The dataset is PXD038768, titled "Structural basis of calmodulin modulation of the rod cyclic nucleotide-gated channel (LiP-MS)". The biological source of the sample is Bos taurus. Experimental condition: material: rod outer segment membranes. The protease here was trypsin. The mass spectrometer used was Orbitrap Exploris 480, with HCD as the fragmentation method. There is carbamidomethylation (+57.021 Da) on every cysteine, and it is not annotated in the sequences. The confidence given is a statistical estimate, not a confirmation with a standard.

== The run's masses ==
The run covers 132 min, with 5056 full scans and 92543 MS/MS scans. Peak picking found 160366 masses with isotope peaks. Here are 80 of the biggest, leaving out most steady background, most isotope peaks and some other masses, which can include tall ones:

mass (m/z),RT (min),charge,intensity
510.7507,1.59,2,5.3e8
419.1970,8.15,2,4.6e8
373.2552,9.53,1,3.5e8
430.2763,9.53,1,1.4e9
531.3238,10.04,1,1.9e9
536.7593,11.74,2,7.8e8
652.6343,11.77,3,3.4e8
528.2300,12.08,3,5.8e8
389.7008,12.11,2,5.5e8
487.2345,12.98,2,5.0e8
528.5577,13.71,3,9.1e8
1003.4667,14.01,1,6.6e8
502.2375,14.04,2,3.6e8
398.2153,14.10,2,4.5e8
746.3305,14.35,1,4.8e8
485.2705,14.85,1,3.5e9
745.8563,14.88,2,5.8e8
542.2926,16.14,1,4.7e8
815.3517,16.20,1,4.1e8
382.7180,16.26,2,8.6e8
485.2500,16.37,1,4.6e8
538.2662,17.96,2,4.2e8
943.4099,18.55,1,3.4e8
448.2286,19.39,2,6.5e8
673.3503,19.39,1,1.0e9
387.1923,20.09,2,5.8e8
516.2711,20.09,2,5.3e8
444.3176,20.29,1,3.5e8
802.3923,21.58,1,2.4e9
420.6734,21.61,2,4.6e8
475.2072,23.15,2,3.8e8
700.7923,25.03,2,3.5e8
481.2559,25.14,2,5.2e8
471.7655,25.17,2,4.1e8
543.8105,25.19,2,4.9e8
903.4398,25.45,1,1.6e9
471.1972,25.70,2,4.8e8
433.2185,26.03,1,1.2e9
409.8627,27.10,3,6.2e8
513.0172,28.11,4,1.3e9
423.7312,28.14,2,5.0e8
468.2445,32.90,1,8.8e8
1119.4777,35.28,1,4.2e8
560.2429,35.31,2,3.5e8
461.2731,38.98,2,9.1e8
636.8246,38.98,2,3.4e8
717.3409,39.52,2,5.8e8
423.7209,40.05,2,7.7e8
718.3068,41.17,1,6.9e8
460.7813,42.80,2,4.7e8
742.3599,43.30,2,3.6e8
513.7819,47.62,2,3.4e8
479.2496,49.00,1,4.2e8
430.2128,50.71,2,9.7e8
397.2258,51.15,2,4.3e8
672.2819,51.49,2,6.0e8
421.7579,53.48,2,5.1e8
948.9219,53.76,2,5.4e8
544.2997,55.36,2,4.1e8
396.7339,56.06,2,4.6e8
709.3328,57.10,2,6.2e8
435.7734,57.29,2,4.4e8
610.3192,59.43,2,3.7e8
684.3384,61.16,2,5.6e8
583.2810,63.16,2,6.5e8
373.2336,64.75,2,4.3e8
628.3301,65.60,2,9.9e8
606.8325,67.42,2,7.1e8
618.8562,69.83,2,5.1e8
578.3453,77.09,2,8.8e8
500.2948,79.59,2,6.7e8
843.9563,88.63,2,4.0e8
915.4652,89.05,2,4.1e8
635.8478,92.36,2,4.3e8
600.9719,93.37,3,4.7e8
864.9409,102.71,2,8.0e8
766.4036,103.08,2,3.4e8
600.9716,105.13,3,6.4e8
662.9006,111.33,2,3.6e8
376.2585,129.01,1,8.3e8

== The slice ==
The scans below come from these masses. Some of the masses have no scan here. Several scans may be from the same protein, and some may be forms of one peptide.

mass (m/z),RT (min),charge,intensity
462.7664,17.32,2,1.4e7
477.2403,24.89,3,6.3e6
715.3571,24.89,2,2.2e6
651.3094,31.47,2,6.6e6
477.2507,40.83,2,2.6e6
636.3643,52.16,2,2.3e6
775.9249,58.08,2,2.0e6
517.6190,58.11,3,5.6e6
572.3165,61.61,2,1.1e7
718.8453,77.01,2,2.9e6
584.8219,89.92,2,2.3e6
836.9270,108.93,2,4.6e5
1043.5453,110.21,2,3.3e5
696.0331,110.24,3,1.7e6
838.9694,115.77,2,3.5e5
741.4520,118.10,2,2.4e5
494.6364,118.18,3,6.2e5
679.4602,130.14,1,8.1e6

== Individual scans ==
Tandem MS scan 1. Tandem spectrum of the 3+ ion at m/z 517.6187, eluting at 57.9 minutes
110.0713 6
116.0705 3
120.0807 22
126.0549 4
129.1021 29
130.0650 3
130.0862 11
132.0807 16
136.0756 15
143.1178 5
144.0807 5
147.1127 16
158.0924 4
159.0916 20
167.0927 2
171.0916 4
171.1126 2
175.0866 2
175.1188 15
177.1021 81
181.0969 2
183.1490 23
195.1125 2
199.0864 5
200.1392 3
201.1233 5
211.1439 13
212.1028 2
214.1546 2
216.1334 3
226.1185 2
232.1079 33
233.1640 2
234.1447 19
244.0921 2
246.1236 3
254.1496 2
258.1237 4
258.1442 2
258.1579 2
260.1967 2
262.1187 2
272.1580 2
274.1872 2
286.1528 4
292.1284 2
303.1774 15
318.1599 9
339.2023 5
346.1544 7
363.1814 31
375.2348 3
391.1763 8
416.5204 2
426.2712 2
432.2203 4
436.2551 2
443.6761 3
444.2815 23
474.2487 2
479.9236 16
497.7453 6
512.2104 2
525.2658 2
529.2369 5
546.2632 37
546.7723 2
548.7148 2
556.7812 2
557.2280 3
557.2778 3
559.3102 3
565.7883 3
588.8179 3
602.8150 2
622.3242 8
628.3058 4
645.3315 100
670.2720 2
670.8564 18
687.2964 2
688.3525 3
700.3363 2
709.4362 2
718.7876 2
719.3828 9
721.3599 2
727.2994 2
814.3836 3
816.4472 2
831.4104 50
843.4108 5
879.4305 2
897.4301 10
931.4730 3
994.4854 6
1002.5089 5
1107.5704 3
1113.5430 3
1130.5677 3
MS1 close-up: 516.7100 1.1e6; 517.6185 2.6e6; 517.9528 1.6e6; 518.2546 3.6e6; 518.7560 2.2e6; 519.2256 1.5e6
Peak labels:
129.1021: y_1-H2O
130.0862: y_1-NH3
147.1127: y_1
183.1490: a_2
211.1439: b_2
216.1334: y_2-H2O
234.1447: y_2
339.2023: int(PLQ)
426.2712: y_4-H2O
436.2551: int(PPLQ)
444.2815: y_4
479.9236: y_13^3
525.2658: int(PLQAD)
556.7812: y_10-H2O^2
557.2778: y_10-NH3^2
559.3102: y_5
565.7883: y_10^2
602.8150: b_11^2
622.3242: y_11^2
670.8564: y_12^2
688.3525: y_6
719.3828: y_13^2
816.4472: y_7
931.4730: y_8
1002.5089: y_9
1107.5704: b_10
1113.5430: y_10-NH3
1130.5677: y_10
Candidate sequences:
1) IPPLQADKEDPISK (confidence 99%)
Protein: Retinoid isomerohydrolase (RPE65, Q28175)

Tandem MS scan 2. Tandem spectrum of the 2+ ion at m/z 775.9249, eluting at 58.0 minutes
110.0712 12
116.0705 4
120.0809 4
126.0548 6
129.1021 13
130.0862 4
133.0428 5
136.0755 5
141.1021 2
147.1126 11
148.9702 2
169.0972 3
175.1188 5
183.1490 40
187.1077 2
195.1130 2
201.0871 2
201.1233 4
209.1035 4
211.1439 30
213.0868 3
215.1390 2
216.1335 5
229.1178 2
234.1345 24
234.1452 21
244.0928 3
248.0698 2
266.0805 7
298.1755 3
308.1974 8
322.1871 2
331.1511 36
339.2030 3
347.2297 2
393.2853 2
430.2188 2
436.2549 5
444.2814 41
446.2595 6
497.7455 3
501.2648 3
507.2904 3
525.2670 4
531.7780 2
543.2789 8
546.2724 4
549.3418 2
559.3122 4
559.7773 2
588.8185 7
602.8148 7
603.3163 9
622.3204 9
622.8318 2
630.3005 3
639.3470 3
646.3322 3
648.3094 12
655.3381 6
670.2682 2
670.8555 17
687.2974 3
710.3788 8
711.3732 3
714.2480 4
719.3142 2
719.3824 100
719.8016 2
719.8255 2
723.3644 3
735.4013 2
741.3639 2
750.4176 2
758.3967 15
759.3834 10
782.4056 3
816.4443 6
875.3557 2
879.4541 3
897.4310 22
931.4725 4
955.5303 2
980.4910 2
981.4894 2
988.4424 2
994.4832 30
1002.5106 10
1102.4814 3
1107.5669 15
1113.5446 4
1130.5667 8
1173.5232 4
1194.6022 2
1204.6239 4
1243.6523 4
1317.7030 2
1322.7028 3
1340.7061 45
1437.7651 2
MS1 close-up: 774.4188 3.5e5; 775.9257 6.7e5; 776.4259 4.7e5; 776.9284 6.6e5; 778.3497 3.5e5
The same neutral mass as scan 1, at another charge and at about the same time. Recurring here: that scan's y_4, y_5, y_7, y_8, y_9, y_10, y_12^2 and y_13^2.
Peak labels:
129.1021: y_1-H2O
130.0862: y_1-NH3
147.1126: y_1
183.1490: a_2
195.1130: int(PP)
201.1233: int(IS)
211.1439: b_2
213.0868: int(DP)
216.1335: y_2-H2O
234.1452: y_2
298.1755: int(PIS)
308.1974: b_3
339.2030: int(PLQ)
347.2297: y_3
436.2549: int(PPLQ)
444.2814: y_4
507.2904: int(PPLQA)
525.2670: int(PLQAD)
549.3418: b_5
559.3122: y_5
602.8148: b_11^2
603.3163: b_11^2+i
622.3204: int(PPLQAD)
670.8555: y_12^2
710.3788: y_13-H2O^2
719.3824: y_13^2
735.4013: b_7
816.4443: y_7
931.4725: y_8
1002.5106: y_9
1107.5669: b_10
1113.5446: y_10-NH3
1130.5667: y_10
1204.6239: b_11
1243.6523: y_11
1317.7030: b_12
1322.7028: y_12-H2O
1340.7061: y_12
1437.7651: y_13
Candidate sequences:
1) IPPLQADKEDPISK (confidence 99%)
Protein: Retinoid isomerohydrolase (RPE65, Q28175)

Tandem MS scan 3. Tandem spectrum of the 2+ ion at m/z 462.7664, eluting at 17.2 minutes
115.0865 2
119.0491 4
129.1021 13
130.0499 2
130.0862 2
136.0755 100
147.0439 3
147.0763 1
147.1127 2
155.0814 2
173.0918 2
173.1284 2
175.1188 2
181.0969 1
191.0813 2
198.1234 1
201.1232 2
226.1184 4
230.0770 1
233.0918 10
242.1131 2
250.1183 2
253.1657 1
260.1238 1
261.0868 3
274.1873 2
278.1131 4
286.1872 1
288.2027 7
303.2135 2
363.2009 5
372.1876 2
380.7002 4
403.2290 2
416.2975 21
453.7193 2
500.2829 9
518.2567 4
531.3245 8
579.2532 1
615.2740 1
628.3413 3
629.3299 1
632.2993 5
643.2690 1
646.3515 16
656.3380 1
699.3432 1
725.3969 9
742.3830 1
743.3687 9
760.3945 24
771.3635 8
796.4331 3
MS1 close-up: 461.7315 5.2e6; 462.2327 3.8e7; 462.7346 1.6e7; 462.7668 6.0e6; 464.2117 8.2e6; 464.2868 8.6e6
Peak labels:
175.1188: y_1
274.1873: y_2
363.2009: y_6^2
403.2290: y_3
500.2829: y_4
628.3413: y_5
725.3969: y_6
796.4331: y_7
Candidate sequences:
1) KAPQPEVR (confidence 90%)
Protein: Retinoid isomerohydrolase (RPE65, Q28175)

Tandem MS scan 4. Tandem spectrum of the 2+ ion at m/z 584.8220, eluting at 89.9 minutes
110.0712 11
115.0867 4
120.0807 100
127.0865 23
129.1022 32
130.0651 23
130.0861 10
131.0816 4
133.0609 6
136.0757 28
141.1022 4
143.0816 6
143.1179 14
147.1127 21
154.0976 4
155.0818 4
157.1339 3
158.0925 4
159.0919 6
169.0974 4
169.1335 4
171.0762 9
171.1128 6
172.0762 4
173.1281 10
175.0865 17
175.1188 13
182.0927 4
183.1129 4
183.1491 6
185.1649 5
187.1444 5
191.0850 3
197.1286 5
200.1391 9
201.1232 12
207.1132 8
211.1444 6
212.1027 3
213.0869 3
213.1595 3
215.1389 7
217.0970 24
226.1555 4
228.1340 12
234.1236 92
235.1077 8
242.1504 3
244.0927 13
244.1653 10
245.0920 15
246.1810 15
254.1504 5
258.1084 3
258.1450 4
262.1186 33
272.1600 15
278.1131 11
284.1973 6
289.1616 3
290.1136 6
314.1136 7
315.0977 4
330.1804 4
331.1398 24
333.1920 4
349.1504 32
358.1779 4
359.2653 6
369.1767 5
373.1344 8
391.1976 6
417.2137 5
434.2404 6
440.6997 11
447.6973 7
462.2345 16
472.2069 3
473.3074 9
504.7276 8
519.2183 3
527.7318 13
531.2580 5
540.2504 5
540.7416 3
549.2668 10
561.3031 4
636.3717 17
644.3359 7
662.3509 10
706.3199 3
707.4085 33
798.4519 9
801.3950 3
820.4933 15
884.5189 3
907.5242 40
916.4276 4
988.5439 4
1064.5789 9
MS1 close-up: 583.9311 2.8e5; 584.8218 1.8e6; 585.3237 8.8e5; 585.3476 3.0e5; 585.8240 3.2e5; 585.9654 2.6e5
Peak labels:
120.0807: immonium F
129.1022: y_1-H2O
130.0861: y_1-NH3
136.0757: immonium Y
147.1127: y_1
173.1281: int(SI-CO)
183.1129: int(SI-H2O)
185.1649: int(IV-CO)
200.1391: int(NI-CO)
201.1232: int(SI)
207.1132: int(FS-CO)
213.1595: int(IV)
217.0970: int(FS-H2O)
228.1340: int(NI)
234.1236: a_2
235.1077: int(FS)
245.0920: b_2-NH3
246.1810: y_2
254.1504: int(SIA-H2O)
262.1186: b_2
272.1600: int(SIA)
278.1131: int(YN)
331.1398: b_3-H2O
349.1504: b_3
359.2653: y_3
391.1976: int(YNI)
434.2404: a_4
462.2345: b_4
473.3074: y_4
636.3717: y_5
707.4085: y_6
820.4933: y_7
907.5242: y_8
Candidate sequences:
1) NFSIAYNIVK (confidence 99%)
Protein: Retinoid isomerohydrolase (RPE65, Q28175)

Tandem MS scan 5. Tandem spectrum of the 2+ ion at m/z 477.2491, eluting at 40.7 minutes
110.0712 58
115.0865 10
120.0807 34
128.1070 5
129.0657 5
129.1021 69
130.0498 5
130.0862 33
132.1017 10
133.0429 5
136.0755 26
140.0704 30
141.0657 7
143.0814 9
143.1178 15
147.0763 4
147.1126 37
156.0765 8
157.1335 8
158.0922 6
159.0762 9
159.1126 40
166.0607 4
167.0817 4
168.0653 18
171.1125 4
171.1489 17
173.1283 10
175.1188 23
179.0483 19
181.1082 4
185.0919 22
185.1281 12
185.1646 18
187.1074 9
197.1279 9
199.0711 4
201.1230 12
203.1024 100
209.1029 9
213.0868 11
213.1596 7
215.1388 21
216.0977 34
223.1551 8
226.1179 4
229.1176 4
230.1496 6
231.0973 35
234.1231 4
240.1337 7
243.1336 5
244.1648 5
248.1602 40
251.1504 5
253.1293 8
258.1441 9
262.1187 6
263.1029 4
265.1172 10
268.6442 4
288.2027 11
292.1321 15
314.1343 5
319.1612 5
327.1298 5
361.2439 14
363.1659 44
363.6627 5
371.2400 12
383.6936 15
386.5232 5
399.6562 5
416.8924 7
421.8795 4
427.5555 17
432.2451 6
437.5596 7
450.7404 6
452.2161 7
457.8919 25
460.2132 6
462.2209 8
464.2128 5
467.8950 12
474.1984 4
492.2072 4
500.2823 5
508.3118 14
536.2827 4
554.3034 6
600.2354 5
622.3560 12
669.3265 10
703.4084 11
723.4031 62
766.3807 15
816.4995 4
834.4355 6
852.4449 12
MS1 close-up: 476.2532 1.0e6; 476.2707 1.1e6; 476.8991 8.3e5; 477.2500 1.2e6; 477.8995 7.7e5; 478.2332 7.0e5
Peak labels:
120.0807: immonium F
129.1021: y_1-H2O
130.0862: y_1-NH3
147.1126: y_1
203.1024: a_2
213.0868: b_2-H2O
230.1496: y_2-H2O
231.0973: b_2
248.1602: y_2
314.1343: b_3-H2O
361.2439: y_3
363.1659: int(TNF)
492.2072: int(ETNF)
508.3118: y_4
622.3560: y_5
723.4031: y_6
834.4355: y_7-H2O
852.4449: y_7
Candidate sequences:
1) TETNFITK (confidence 99%)
Protein: Retinoid isomerohydrolase (RPE65, Q28175)

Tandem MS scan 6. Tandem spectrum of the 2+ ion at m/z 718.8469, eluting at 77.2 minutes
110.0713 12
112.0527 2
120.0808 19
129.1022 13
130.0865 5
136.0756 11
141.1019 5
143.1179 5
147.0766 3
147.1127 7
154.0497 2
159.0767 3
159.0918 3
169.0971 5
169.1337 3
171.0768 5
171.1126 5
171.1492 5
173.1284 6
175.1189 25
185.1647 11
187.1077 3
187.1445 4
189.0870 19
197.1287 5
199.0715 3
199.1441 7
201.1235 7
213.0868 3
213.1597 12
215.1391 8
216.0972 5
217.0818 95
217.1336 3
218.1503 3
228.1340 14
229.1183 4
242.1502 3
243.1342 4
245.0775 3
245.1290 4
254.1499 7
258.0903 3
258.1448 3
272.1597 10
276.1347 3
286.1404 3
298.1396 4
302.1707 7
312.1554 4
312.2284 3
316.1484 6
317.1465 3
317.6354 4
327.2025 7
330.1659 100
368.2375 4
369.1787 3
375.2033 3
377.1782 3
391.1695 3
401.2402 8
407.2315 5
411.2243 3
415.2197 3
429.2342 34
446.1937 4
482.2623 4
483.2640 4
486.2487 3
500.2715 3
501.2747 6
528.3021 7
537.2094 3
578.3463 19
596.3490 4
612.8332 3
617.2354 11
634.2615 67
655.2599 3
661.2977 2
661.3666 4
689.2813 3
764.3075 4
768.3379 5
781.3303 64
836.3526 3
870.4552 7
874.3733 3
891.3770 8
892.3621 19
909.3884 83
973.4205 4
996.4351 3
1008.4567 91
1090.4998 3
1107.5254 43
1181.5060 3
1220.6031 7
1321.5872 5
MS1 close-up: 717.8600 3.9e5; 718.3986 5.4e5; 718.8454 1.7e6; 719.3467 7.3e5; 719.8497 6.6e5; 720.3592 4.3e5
Peak labels:
120.0808: immonium F
171.1492: int(VV-CO)
175.1189: y_1
185.1647: int(IV-CO)
189.0870: a_2
199.0715: b_2-H2O
199.1441: int(VV)
213.1597: int(IV)
215.1391: int(EI-CO)
217.0818: b_2
217.1336: int(FP-CO)
228.1340: int(VQ)
243.1342: int(EI)
245.1290: int(FP)
258.0903: int(PC)
276.1347: int(QF)
302.1707: a_3
312.1554: b_3-H2O
312.2284: int(IVV)
327.2025: int(VVQ)
330.1659: b_3
375.2033: int(VQF)
377.1782: y_3
391.1695: y_6^2
401.2402: a_4
411.2243: b_4-H2O
429.2342: b_4
446.1937: y_7-H2O^2
528.3021: b_5
537.2094: y_4
617.2354: y_5-NH3
634.2615: y_5
764.3075: y_6-NH3
781.3303: y_6
891.3770: y_7-H2O
892.3621: y_7-NH3
909.3884: y_7
1008.4567: y_8
1090.4998: y_9-NH3
1107.5254: y_9
1220.6031: y_10
Candidate sequences:
1) SEIVVQFPCSDR (confidence 99%)
Protein: Retinoid isomerohydrolase (RPE65, Q28175)

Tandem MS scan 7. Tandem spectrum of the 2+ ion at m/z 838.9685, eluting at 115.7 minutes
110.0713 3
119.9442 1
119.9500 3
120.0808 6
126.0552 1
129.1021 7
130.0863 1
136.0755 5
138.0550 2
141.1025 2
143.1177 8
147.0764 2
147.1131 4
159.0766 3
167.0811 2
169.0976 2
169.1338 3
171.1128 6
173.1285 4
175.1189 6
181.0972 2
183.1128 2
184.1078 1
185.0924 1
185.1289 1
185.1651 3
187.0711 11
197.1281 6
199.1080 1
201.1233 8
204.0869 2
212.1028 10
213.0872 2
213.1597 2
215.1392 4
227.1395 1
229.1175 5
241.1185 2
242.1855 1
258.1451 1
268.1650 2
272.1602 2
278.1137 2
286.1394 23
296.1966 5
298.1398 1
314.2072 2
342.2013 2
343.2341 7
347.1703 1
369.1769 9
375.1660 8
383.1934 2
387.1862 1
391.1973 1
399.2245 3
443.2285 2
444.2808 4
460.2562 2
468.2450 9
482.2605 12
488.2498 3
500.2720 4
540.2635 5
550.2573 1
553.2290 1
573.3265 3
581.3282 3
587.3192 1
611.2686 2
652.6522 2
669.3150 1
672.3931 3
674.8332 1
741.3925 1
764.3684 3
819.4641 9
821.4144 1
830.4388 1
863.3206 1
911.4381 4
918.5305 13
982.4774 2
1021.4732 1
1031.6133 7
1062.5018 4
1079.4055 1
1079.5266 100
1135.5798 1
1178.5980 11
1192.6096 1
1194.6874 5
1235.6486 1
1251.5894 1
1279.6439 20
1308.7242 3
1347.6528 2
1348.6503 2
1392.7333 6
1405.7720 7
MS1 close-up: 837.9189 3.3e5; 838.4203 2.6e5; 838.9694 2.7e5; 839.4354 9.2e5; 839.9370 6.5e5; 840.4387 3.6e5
Peak labels:
120.0808: immonium F
129.1021: y_1-H2O
130.0863: y_1-NH3
136.0755: immonium Y
143.1177: a_2
147.1131: y_1
171.1128: b_2
272.1602: b_3
343.2341: y_3
444.2808: y_4
573.3265: y_5
672.3931: y_6
741.3925: b_7-H2O
819.4641: y_7
918.5305: y_8
1031.6133: y_9
1194.6874: y_10
1308.7242: y_11
1405.7720: y_12
Candidate sequences:
1) GLTPNYIVFVETPVK (confidence 99%)
Protein: Retinoid isomerohydrolase (RPE65, Q28175)

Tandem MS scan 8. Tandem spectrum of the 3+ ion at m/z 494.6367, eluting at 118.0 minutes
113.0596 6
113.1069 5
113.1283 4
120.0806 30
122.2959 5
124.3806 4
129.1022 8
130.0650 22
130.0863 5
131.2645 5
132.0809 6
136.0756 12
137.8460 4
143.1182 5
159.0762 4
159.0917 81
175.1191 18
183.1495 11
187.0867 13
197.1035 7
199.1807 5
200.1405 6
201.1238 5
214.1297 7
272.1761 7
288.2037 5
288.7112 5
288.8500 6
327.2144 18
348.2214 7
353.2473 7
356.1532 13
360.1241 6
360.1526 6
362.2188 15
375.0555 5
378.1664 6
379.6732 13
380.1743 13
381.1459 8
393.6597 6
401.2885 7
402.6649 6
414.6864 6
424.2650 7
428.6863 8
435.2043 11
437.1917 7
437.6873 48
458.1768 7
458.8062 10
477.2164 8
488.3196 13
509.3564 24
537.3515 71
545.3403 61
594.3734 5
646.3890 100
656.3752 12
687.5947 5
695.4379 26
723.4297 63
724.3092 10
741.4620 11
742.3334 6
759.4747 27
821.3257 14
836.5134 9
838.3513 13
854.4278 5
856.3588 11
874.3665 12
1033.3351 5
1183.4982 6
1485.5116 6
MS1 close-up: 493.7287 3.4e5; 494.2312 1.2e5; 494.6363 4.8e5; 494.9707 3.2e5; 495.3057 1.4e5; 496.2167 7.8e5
Peak labels:
159.0762: int(TG)
159.0917: immonium W
175.1191: y_1
197.1035: b_2-NH3
201.1238: int(SL)
214.1297: b_2
288.2037: y_2
327.2144: b_3
362.2188: b_6^2
401.2885: y_3
424.2650: b_4
488.3196: y_4
509.3564: a_5
537.3515: b_5
545.3403: y_5
646.3890: y_6
695.4379: a_6
723.4297: b_6
741.4620: y_7-H2O
759.4747: y_7
836.5134: b_7
Candidate sequences:
1) GRIPLWLTGSLLR (confidence 99%)
Protein: Retinoid isomerohydrolase (RPE65, Q28175)

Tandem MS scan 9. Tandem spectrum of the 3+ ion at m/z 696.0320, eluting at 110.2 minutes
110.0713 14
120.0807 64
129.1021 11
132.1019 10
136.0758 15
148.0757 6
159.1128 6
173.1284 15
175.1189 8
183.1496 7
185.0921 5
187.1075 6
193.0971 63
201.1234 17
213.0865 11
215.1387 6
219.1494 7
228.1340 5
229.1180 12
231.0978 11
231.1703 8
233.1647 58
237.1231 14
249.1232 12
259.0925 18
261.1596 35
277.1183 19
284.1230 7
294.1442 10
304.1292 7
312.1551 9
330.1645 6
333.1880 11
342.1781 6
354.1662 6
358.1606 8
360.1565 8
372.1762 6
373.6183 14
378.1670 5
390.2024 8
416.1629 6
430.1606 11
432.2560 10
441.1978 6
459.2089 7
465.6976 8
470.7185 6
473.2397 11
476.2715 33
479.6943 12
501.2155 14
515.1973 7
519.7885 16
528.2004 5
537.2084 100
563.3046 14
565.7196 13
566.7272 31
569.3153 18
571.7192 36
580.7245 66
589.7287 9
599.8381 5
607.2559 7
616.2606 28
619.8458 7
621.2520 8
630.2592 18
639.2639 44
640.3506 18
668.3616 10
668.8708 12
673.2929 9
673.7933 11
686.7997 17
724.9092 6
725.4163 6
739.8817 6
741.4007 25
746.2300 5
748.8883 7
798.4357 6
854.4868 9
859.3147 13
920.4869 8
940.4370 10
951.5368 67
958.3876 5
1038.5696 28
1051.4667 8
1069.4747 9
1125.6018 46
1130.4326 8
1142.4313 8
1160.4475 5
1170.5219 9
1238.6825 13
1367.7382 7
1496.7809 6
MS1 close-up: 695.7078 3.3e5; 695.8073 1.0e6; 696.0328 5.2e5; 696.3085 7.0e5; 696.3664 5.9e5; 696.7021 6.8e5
Peak labels:
110.0713: immonium H
120.0807: immonium F
175.1189: y_1
233.1647: a_2
261.1596: b_2
312.1551: int(ETV-H2O)
330.1645: int(ETV)
333.1880: y_3
354.1662: int(EEL-H2O)
358.1606: int(VEE)
360.1565: int(FET-H2O)
372.1762: int(EEL)
378.1670: int(FET)
390.2024: b_3
432.2560: y_4
459.2089: int(ETVE)
473.2397: b_4-H2O
476.2715: y_9^2
519.7885: y_10^2
563.3046: y_11^2
569.3153: y_5
619.8458: y_12^2
640.3506: y_6
739.8817: y_14-H2O^2
741.4007: y_7
748.8883: y_14^2
854.4868: y_8
951.5368: y_9
1038.5696: y_10
1125.6018: y_11
1238.6825: y_12
1367.7382: y_13
1496.7809: y_14
Candidate sequences:
1) LFETVEELSSPLTAHVTGR (confidence 99%)
Protein: Retinoid isomerohydrolase (RPE65, Q28175)

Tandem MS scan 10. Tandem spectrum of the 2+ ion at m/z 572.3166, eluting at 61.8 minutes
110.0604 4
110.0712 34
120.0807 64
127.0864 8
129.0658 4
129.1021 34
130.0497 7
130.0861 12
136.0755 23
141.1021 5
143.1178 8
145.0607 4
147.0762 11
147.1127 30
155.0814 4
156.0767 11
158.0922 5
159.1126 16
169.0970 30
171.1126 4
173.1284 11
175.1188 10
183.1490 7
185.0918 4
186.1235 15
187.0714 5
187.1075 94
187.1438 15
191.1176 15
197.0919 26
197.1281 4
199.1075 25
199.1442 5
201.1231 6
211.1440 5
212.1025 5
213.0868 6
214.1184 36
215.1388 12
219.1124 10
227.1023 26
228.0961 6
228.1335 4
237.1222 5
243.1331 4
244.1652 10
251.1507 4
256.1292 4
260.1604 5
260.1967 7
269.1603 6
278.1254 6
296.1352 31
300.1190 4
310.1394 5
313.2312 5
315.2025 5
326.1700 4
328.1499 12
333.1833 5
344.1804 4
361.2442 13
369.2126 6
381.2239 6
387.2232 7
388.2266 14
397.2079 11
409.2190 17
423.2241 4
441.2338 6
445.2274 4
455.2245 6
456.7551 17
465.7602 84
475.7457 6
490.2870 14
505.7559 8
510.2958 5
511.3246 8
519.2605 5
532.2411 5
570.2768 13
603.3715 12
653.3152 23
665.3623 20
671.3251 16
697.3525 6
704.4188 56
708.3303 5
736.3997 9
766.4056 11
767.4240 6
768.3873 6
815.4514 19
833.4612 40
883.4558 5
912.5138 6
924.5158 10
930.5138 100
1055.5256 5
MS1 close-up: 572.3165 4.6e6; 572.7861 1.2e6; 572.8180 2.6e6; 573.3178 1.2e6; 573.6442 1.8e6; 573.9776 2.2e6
Peak labels:
129.1021: y_1-H2O
130.0861: y_1-NH3
147.1127: y_1
186.1235: a_2
197.0919: b_2-NH3
214.1184: b_2
260.1967: y_2
310.1394: int(PET-H2O)
326.1700: int(ETL-H2O)
328.1499: int(PET)
344.1804: int(ETL)
361.2442: y_3
441.2338: int(PETL)
445.2274: int(TLET)
456.7551: y_8-H2O^2
465.7602: y_8^2
490.2870: y_4
570.2768: int(PETLE)
603.3715: y_5
671.3251: int(PETLET)
704.4188: y_6
815.4514: y_7-H2O
833.4612: y_7
930.5138: y_8
Candidate sequences:
1) VNPETLETIK (confidence 99%)
Protein: Retinoid isomerohydrolase (RPE65, Q28175)

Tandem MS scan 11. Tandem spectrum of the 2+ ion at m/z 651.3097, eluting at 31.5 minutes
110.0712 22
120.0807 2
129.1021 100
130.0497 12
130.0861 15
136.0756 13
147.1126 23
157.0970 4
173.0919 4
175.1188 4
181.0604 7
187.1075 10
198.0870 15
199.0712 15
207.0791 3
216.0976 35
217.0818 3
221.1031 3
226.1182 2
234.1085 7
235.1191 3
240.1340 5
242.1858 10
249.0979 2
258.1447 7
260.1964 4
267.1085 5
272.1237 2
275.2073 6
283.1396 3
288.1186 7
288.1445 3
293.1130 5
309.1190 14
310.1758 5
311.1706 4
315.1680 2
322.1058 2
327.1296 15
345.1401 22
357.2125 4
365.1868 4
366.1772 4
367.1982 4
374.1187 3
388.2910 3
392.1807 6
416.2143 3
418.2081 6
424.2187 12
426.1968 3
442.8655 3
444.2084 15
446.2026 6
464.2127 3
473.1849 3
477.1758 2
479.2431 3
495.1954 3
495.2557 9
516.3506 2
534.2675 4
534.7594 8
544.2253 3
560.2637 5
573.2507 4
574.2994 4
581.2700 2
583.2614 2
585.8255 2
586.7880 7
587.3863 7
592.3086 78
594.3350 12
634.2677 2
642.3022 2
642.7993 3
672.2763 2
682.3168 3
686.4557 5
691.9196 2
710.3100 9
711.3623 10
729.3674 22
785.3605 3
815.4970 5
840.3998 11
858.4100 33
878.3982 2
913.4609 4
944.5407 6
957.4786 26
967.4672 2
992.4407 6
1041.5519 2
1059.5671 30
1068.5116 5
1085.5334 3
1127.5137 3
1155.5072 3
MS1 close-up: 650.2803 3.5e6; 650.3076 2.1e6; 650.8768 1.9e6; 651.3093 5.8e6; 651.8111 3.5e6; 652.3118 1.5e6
Peak labels:
110.0712: immonium H
129.1021: y_1-H2O
130.0497: b_1
130.0861: y_1-NH3
136.0756: immonium Y
147.1126: y_1
198.0870: int(SQ-H2O)
199.0712: b_2-H2O
216.0976: int(SQ)
217.0818: b_2
226.1182: int(PAG)
235.1191: int(HP)
249.0979: int(EH-H2O)
267.1085: int(EH)
283.1396: int(PAGG)
288.1445: y_6-NH3^2
310.1758: y_2
315.1680: int(SQV)
327.1296: b_3-H2O
345.1401: b_3
365.1868: y_7^2
366.1772: int(VEH)
367.1982: y_3
416.2143: a_4
424.2187: y_4
426.1968: b_4-H2O
444.2084: b_4
446.2026: int(PAGGY)
479.2431: y_9^2
495.2557: y_5
534.2675: y_10-H2O^2
534.7594: y_10-NH3^2
573.2507: b_5
586.7880: y_11^2
592.3086: y_6
642.3022: precursor-H2O^2
642.7993: precursor-NH3^2
682.3168: a_6
710.3100: b_6
729.3674: y_7
840.3998: y_8-H2O
858.4100: y_8
878.3982: b_8
957.4786: y_9
992.4407: b_10
1068.5116: y_10-NH3
1085.5334: y_10
1127.5137: a_11
1155.5072: b_11
Candidate sequences:
1) (ac)-SSQVEHPAGGYK (confidence 99%)
Protein: Retinoid isomerohydrolase (RPE65, Q28175)
Likely interfering peptide: LKDEEVAQLKK [z=2] - b_2 242.1858, y_2 275.2073, b_3 357.2125, y_3 388.2910, y_4 516.3506, y_5 587.3863, y_6 686.4557, y_7 815.4970, b_8 913.4609, y_8 944.5407, y_9 1059.5671

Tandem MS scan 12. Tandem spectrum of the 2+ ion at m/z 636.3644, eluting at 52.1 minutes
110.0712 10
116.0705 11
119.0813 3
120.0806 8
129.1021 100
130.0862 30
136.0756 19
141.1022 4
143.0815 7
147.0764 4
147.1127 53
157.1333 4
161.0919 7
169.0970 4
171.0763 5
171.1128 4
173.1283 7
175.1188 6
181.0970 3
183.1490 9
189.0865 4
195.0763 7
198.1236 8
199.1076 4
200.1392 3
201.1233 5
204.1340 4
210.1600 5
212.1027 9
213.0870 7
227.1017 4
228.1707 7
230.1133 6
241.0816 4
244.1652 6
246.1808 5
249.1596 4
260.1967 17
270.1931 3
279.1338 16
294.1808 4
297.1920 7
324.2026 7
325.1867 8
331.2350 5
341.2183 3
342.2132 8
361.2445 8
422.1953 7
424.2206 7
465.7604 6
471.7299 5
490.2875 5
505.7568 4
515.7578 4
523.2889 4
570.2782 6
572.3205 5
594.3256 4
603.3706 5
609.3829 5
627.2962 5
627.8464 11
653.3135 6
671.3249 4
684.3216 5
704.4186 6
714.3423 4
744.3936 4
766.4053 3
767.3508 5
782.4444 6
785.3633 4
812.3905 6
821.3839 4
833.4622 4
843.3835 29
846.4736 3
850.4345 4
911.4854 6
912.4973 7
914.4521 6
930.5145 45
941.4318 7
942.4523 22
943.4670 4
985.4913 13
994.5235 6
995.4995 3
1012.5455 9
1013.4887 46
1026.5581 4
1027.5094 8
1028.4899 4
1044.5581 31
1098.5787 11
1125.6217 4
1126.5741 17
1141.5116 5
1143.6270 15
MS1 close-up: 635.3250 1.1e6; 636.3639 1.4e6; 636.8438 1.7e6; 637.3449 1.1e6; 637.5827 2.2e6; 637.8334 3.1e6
Relative to scan 10, this peptide measures about 128.10 Da heavier. Shared peaks include that scan's y_2, y_3, y_4, y_5, y_6, y_7, y_8 and y_8^2. Shifted by that mass: scan 10's b_2 to 342.2132 (b_3 here).
Peak labels:
129.1021: y_1-H2O
130.0862: y_1-NH3
147.1127: y_1
210.1600: b_2-H2O
228.1707: b_2
260.1967: y_2
324.2026: b_3-H2O
325.1867: b_3-NH3
342.2132: b_3
361.2445: y_3
465.7604: y_8^2
490.2875: y_4
570.2782: int(PETLE)
572.3205: y_10^2
603.3706: y_5
627.8464: precursor-NH3^2
671.3249: int(PETLET)
704.4186: y_6
782.4444: b_7
833.4622: y_7
911.4854: b_8
912.4973: y_8-H2O
930.5145: y_8
994.5235: b_9-H2O
995.4995: b_9-NH3
1044.5581: y_9
1125.6217: b_10
1143.6270: y_10
Candidate sequences:
1) KVNPETLETIK (confidence 99%)
Protein: Retinoid isomerohydrolase (RPE65, Q28175)

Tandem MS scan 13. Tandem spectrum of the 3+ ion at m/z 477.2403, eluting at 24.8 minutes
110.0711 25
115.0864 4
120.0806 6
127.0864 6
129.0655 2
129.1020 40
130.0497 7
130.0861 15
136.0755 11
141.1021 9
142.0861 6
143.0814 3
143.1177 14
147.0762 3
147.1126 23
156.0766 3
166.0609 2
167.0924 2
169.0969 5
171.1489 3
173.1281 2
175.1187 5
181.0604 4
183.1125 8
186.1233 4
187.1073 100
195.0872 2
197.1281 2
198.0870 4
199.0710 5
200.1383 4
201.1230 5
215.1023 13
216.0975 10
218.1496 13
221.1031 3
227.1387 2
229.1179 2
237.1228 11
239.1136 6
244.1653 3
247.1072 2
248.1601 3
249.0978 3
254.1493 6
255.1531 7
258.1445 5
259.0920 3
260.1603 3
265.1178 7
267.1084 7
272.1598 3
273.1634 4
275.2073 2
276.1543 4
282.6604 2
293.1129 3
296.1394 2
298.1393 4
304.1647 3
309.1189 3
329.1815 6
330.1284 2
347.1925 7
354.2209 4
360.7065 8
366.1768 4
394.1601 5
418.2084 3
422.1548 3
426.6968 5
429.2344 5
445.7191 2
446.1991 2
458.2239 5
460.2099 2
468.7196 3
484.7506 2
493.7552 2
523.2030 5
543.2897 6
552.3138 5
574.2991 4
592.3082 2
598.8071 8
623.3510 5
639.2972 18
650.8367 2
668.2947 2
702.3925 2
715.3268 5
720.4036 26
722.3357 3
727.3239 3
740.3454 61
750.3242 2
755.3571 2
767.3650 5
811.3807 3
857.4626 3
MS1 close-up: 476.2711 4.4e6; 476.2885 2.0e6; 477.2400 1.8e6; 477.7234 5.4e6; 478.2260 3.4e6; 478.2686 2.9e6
Relative to scan 11, this peptide measures about 128.09 Da heavier. The peaks in common include scan 11's b_1 and y_1. Shifted by that mass, divided by the ion's charge: scan 11's y_4 to 552.3138 (y_5 here), y_5 to 623.3510 (y_6 here), y_6 to 720.4036 (y_7 here), y_7 to 857.4626 (y_8 here), y_7^2 to 429.2344 (y_8^2 here).
Peak labels:
110.0711: immonium H
129.1020: y_1-H2O
130.0497: b_1
130.0861: y_1-NH3
136.0755: immonium Y
147.1126: y_1
199.0710: b_2-H2O
275.2073: y_2
360.7065: y_7^2
366.1768: int(VEH)
429.2344: y_8^2
484.7506: y_9-H2O^2
493.7552: y_9^2
543.2897: y_10^2
552.3138: y_5
574.2991: int(PAGGYK)
598.8071: y_11-NH3^2
623.3510: y_6
650.8367: y_12^2
720.4036: y_7
857.4626: y_8
Candidate sequences:
1) (ac)-SSQVEHPAGGYKK (confidence 99%)
Protein: Retinoid isomerohydrolase (RPE65, Q28175)

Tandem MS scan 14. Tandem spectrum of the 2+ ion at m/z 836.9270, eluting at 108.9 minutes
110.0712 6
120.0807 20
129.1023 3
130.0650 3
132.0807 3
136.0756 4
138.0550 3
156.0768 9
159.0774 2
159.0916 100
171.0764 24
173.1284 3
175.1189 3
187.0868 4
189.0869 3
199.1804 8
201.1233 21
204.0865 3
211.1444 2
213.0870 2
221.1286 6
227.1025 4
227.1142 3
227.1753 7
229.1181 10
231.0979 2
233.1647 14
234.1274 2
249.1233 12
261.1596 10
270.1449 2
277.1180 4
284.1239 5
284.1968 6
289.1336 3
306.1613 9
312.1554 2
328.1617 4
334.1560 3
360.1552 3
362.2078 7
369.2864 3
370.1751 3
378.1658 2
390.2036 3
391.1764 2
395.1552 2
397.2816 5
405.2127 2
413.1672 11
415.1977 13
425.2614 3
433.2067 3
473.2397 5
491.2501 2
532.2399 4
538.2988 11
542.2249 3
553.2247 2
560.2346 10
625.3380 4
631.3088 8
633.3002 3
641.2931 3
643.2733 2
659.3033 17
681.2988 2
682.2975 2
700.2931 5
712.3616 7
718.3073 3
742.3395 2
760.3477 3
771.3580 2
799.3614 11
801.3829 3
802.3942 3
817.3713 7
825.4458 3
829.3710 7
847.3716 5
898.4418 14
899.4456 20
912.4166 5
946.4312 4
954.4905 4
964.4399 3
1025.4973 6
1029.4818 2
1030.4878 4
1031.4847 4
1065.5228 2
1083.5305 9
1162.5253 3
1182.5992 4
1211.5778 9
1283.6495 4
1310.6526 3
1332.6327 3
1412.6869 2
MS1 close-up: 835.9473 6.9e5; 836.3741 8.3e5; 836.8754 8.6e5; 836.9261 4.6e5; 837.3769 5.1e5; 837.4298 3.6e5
Against scan 9, the neutral mass is about 413.23 Da lighter. Recurring here: that scan's b_2 and b_3. Moved by the same mass: scan 9's y_5 to 156.0768 (y_1 here), y_6 to 227.1142 (y_2 here), y_7 to 328.1617 (y_3 here), y_9 to 538.2988 (y_5 here), y_11 to 712.3616 (y_7 here).
Peak labels:
110.0712: immonium H
120.0807: immonium F
156.0768: y_1
227.1142: y_2
233.1647: a_2
261.1596: b_2
328.1617: y_3
360.1552: int(FET-H2O)
362.2078: a_3
378.1658: int(FET)
390.2036: b_3
473.2397: b_4-H2O
491.2501: b_4
538.2988: y_5
712.3616: y_7
825.4458: y_8
954.4905: y_9
1065.5228: y_10-H2O
1083.5305: y_10
1182.5992: y_11
1283.6495: y_12
1412.6869: y_13
Candidate sequences:
1) LFETVEELSSPLTAH (confidence 99%)
Protein: Retinoid isomerohydrolase (RPE65, Q28175)

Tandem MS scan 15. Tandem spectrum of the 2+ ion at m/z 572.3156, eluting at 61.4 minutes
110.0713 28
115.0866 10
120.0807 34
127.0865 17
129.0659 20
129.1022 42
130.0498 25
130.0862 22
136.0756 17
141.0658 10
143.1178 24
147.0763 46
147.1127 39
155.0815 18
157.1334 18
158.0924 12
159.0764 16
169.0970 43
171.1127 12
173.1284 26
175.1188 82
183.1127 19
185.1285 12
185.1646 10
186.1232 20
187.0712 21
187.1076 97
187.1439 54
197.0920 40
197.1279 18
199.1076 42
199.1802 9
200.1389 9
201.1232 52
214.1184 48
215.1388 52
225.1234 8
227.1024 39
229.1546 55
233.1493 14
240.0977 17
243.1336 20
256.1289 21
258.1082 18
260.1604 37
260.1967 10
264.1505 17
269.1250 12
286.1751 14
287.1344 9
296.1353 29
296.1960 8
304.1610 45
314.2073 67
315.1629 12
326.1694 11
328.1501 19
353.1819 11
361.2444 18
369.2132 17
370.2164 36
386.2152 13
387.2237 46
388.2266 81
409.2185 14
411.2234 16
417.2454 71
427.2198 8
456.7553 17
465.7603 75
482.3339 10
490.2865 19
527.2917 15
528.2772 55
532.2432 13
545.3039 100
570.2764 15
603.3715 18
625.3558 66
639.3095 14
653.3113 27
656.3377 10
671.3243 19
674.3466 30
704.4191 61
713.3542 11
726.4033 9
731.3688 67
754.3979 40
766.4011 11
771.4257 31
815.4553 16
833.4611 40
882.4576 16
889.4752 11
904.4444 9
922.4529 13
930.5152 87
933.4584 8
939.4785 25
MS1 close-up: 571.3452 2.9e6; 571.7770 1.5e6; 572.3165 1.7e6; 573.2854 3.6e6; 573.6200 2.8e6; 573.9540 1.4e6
Same precursor as scan 10 and at about the same time. The peaks in common include that scan's y_2, y_3, y_4, y_5, y_6, y_7, y_8 and y_8^2.
Peak labels:
129.1022: y_1-H2O
130.0862: y_1-NH3
147.1127: y_1
186.1232: a_2
197.0920: b_2-NH3
214.1184: b_2
260.1967: y_2
361.2444: y_3
456.7553: y_8-H2O^2
465.7603: y_8^2
490.2865: y_4
603.3715: y_5
704.4191: y_6
815.4553: y_7-H2O
833.4611: y_7
930.5152: y_8
Candidate sequences:
1) VNPETLETIK (confidence 99%)
Protein: Retinoid isomerohydrolase (RPE65, Q28175)

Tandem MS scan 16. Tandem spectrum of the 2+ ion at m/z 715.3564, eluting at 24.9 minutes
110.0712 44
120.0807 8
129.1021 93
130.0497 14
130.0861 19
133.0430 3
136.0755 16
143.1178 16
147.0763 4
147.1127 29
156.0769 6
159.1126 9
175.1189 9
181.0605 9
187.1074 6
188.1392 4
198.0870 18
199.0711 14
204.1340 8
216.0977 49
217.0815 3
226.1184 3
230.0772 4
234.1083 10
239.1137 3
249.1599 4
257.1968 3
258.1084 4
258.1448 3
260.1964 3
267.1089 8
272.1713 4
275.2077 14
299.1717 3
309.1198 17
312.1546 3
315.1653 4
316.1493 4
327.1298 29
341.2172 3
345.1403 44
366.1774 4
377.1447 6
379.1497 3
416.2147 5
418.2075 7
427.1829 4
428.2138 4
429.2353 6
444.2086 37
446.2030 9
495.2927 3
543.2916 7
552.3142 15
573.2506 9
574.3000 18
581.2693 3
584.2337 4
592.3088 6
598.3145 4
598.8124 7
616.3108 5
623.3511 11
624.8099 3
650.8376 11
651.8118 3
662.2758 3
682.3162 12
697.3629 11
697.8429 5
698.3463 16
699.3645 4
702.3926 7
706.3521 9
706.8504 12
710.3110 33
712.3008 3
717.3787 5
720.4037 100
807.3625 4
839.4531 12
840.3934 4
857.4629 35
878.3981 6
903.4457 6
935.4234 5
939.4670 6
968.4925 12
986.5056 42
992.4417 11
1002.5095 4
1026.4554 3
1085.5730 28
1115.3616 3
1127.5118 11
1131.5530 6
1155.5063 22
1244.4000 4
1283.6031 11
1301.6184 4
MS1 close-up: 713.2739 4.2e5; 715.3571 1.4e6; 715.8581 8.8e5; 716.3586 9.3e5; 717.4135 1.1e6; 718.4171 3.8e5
Same neutral mass as scan 13, in a different charge state and at about the same time. Recurring here: scan 13's y_2, y_5, y_6, y_7, y_8, y_8^2, y_10^2 and y_12^2.
Peak labels:
110.0712: immonium H
129.1021: y_1-H2O
130.0497: b_1
130.0861: y_1-NH3
136.0755: immonium Y
147.1127: y_1
198.0870: int(SQ-H2O)
199.0711: b_2-H2O
216.0977: int(SQ)
217.0815: b_2
226.1184: int(PAG)
239.1137: int(EH-CO)
257.1968: y_2-H2O
267.1089: int(EH)
275.2077: y_2
315.1653: int(SQV)
327.1298: b_3-H2O
345.1403: b_3
366.1774: int(VEH)
416.2147: a_4
427.1829: b_4-NH3
429.2353: y_8^2
444.2086: b_4
446.2030: int(PAGGY)
495.2927: y_4
543.2916: y_10^2
552.3142: y_5
573.2506: b_5
574.3000: int(PAGGYK)
598.3145: y_11-H2O^2
598.8124: y_11-NH3^2
623.3511: y_6
650.8376: y_12^2
682.3162: a_6
706.3521: precursor-H2O^2
706.8504: precursor-NH3^2
710.3110: b_6
720.4037: y_7
807.3625: b_7
857.4629: y_8
878.3981: b_8
935.4234: b_9
968.4925: y_9-H2O
986.5056: y_9
992.4417: b_10
1085.5730: y_10
1127.5118: a_11
1155.5063: b_11
1283.6031: b_12
Candidate sequences:
1) (ac)-SSQVEHPAGGYKK (confidence 99%)
Protein: Retinoid isomerohydrolase (RPE65, Q28175)

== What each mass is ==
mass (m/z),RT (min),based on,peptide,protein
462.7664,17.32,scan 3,KAPQPEVR,RPE65
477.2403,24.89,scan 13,(ac)-SSQVEHPAGGYKK,RPE65
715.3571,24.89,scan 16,(ac)-SSQVEHPAGGYKK,RPE65
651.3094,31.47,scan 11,(ac)-SSQVEHPAGGYK,RPE65
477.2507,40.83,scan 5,TETNFITK,RPE65
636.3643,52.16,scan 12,KVNPETLETIK,RPE65
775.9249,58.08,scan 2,IPPLQADKEDPISK,RPE65
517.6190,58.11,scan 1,IPPLQADKEDPISK,RPE65
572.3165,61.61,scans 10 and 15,VNPETLETIK,RPE65
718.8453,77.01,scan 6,SEIVVQFPCSDR,RPE65
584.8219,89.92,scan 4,NFSIAYNIVK,RPE65
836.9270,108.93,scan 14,LFETVEELSSPLTAH,RPE65
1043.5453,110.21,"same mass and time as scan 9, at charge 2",LFETVEELSSPLTAHVTGR,RPE65
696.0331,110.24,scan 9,LFETVEELSSPLTAHVTGR,RPE65
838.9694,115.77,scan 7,GLTPNYIVFVETPVK,RPE65
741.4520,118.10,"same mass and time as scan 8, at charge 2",GRIPLWLTGSLLR,RPE65
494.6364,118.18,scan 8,GRIPLWLTGSLLR,RPE65
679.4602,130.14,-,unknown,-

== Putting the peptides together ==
- Scans 1, 2, 3, 4, 5, 6, 7, 8, 9, 10, 11, 12, 13, 14, 15 and 16: 13 peptides of Retinoid isomerohydrolase (RPE65, Q28175). These scans cover residues 2-44, 147-164, 199-234, 244-258 and 359-366 of its 533 residues.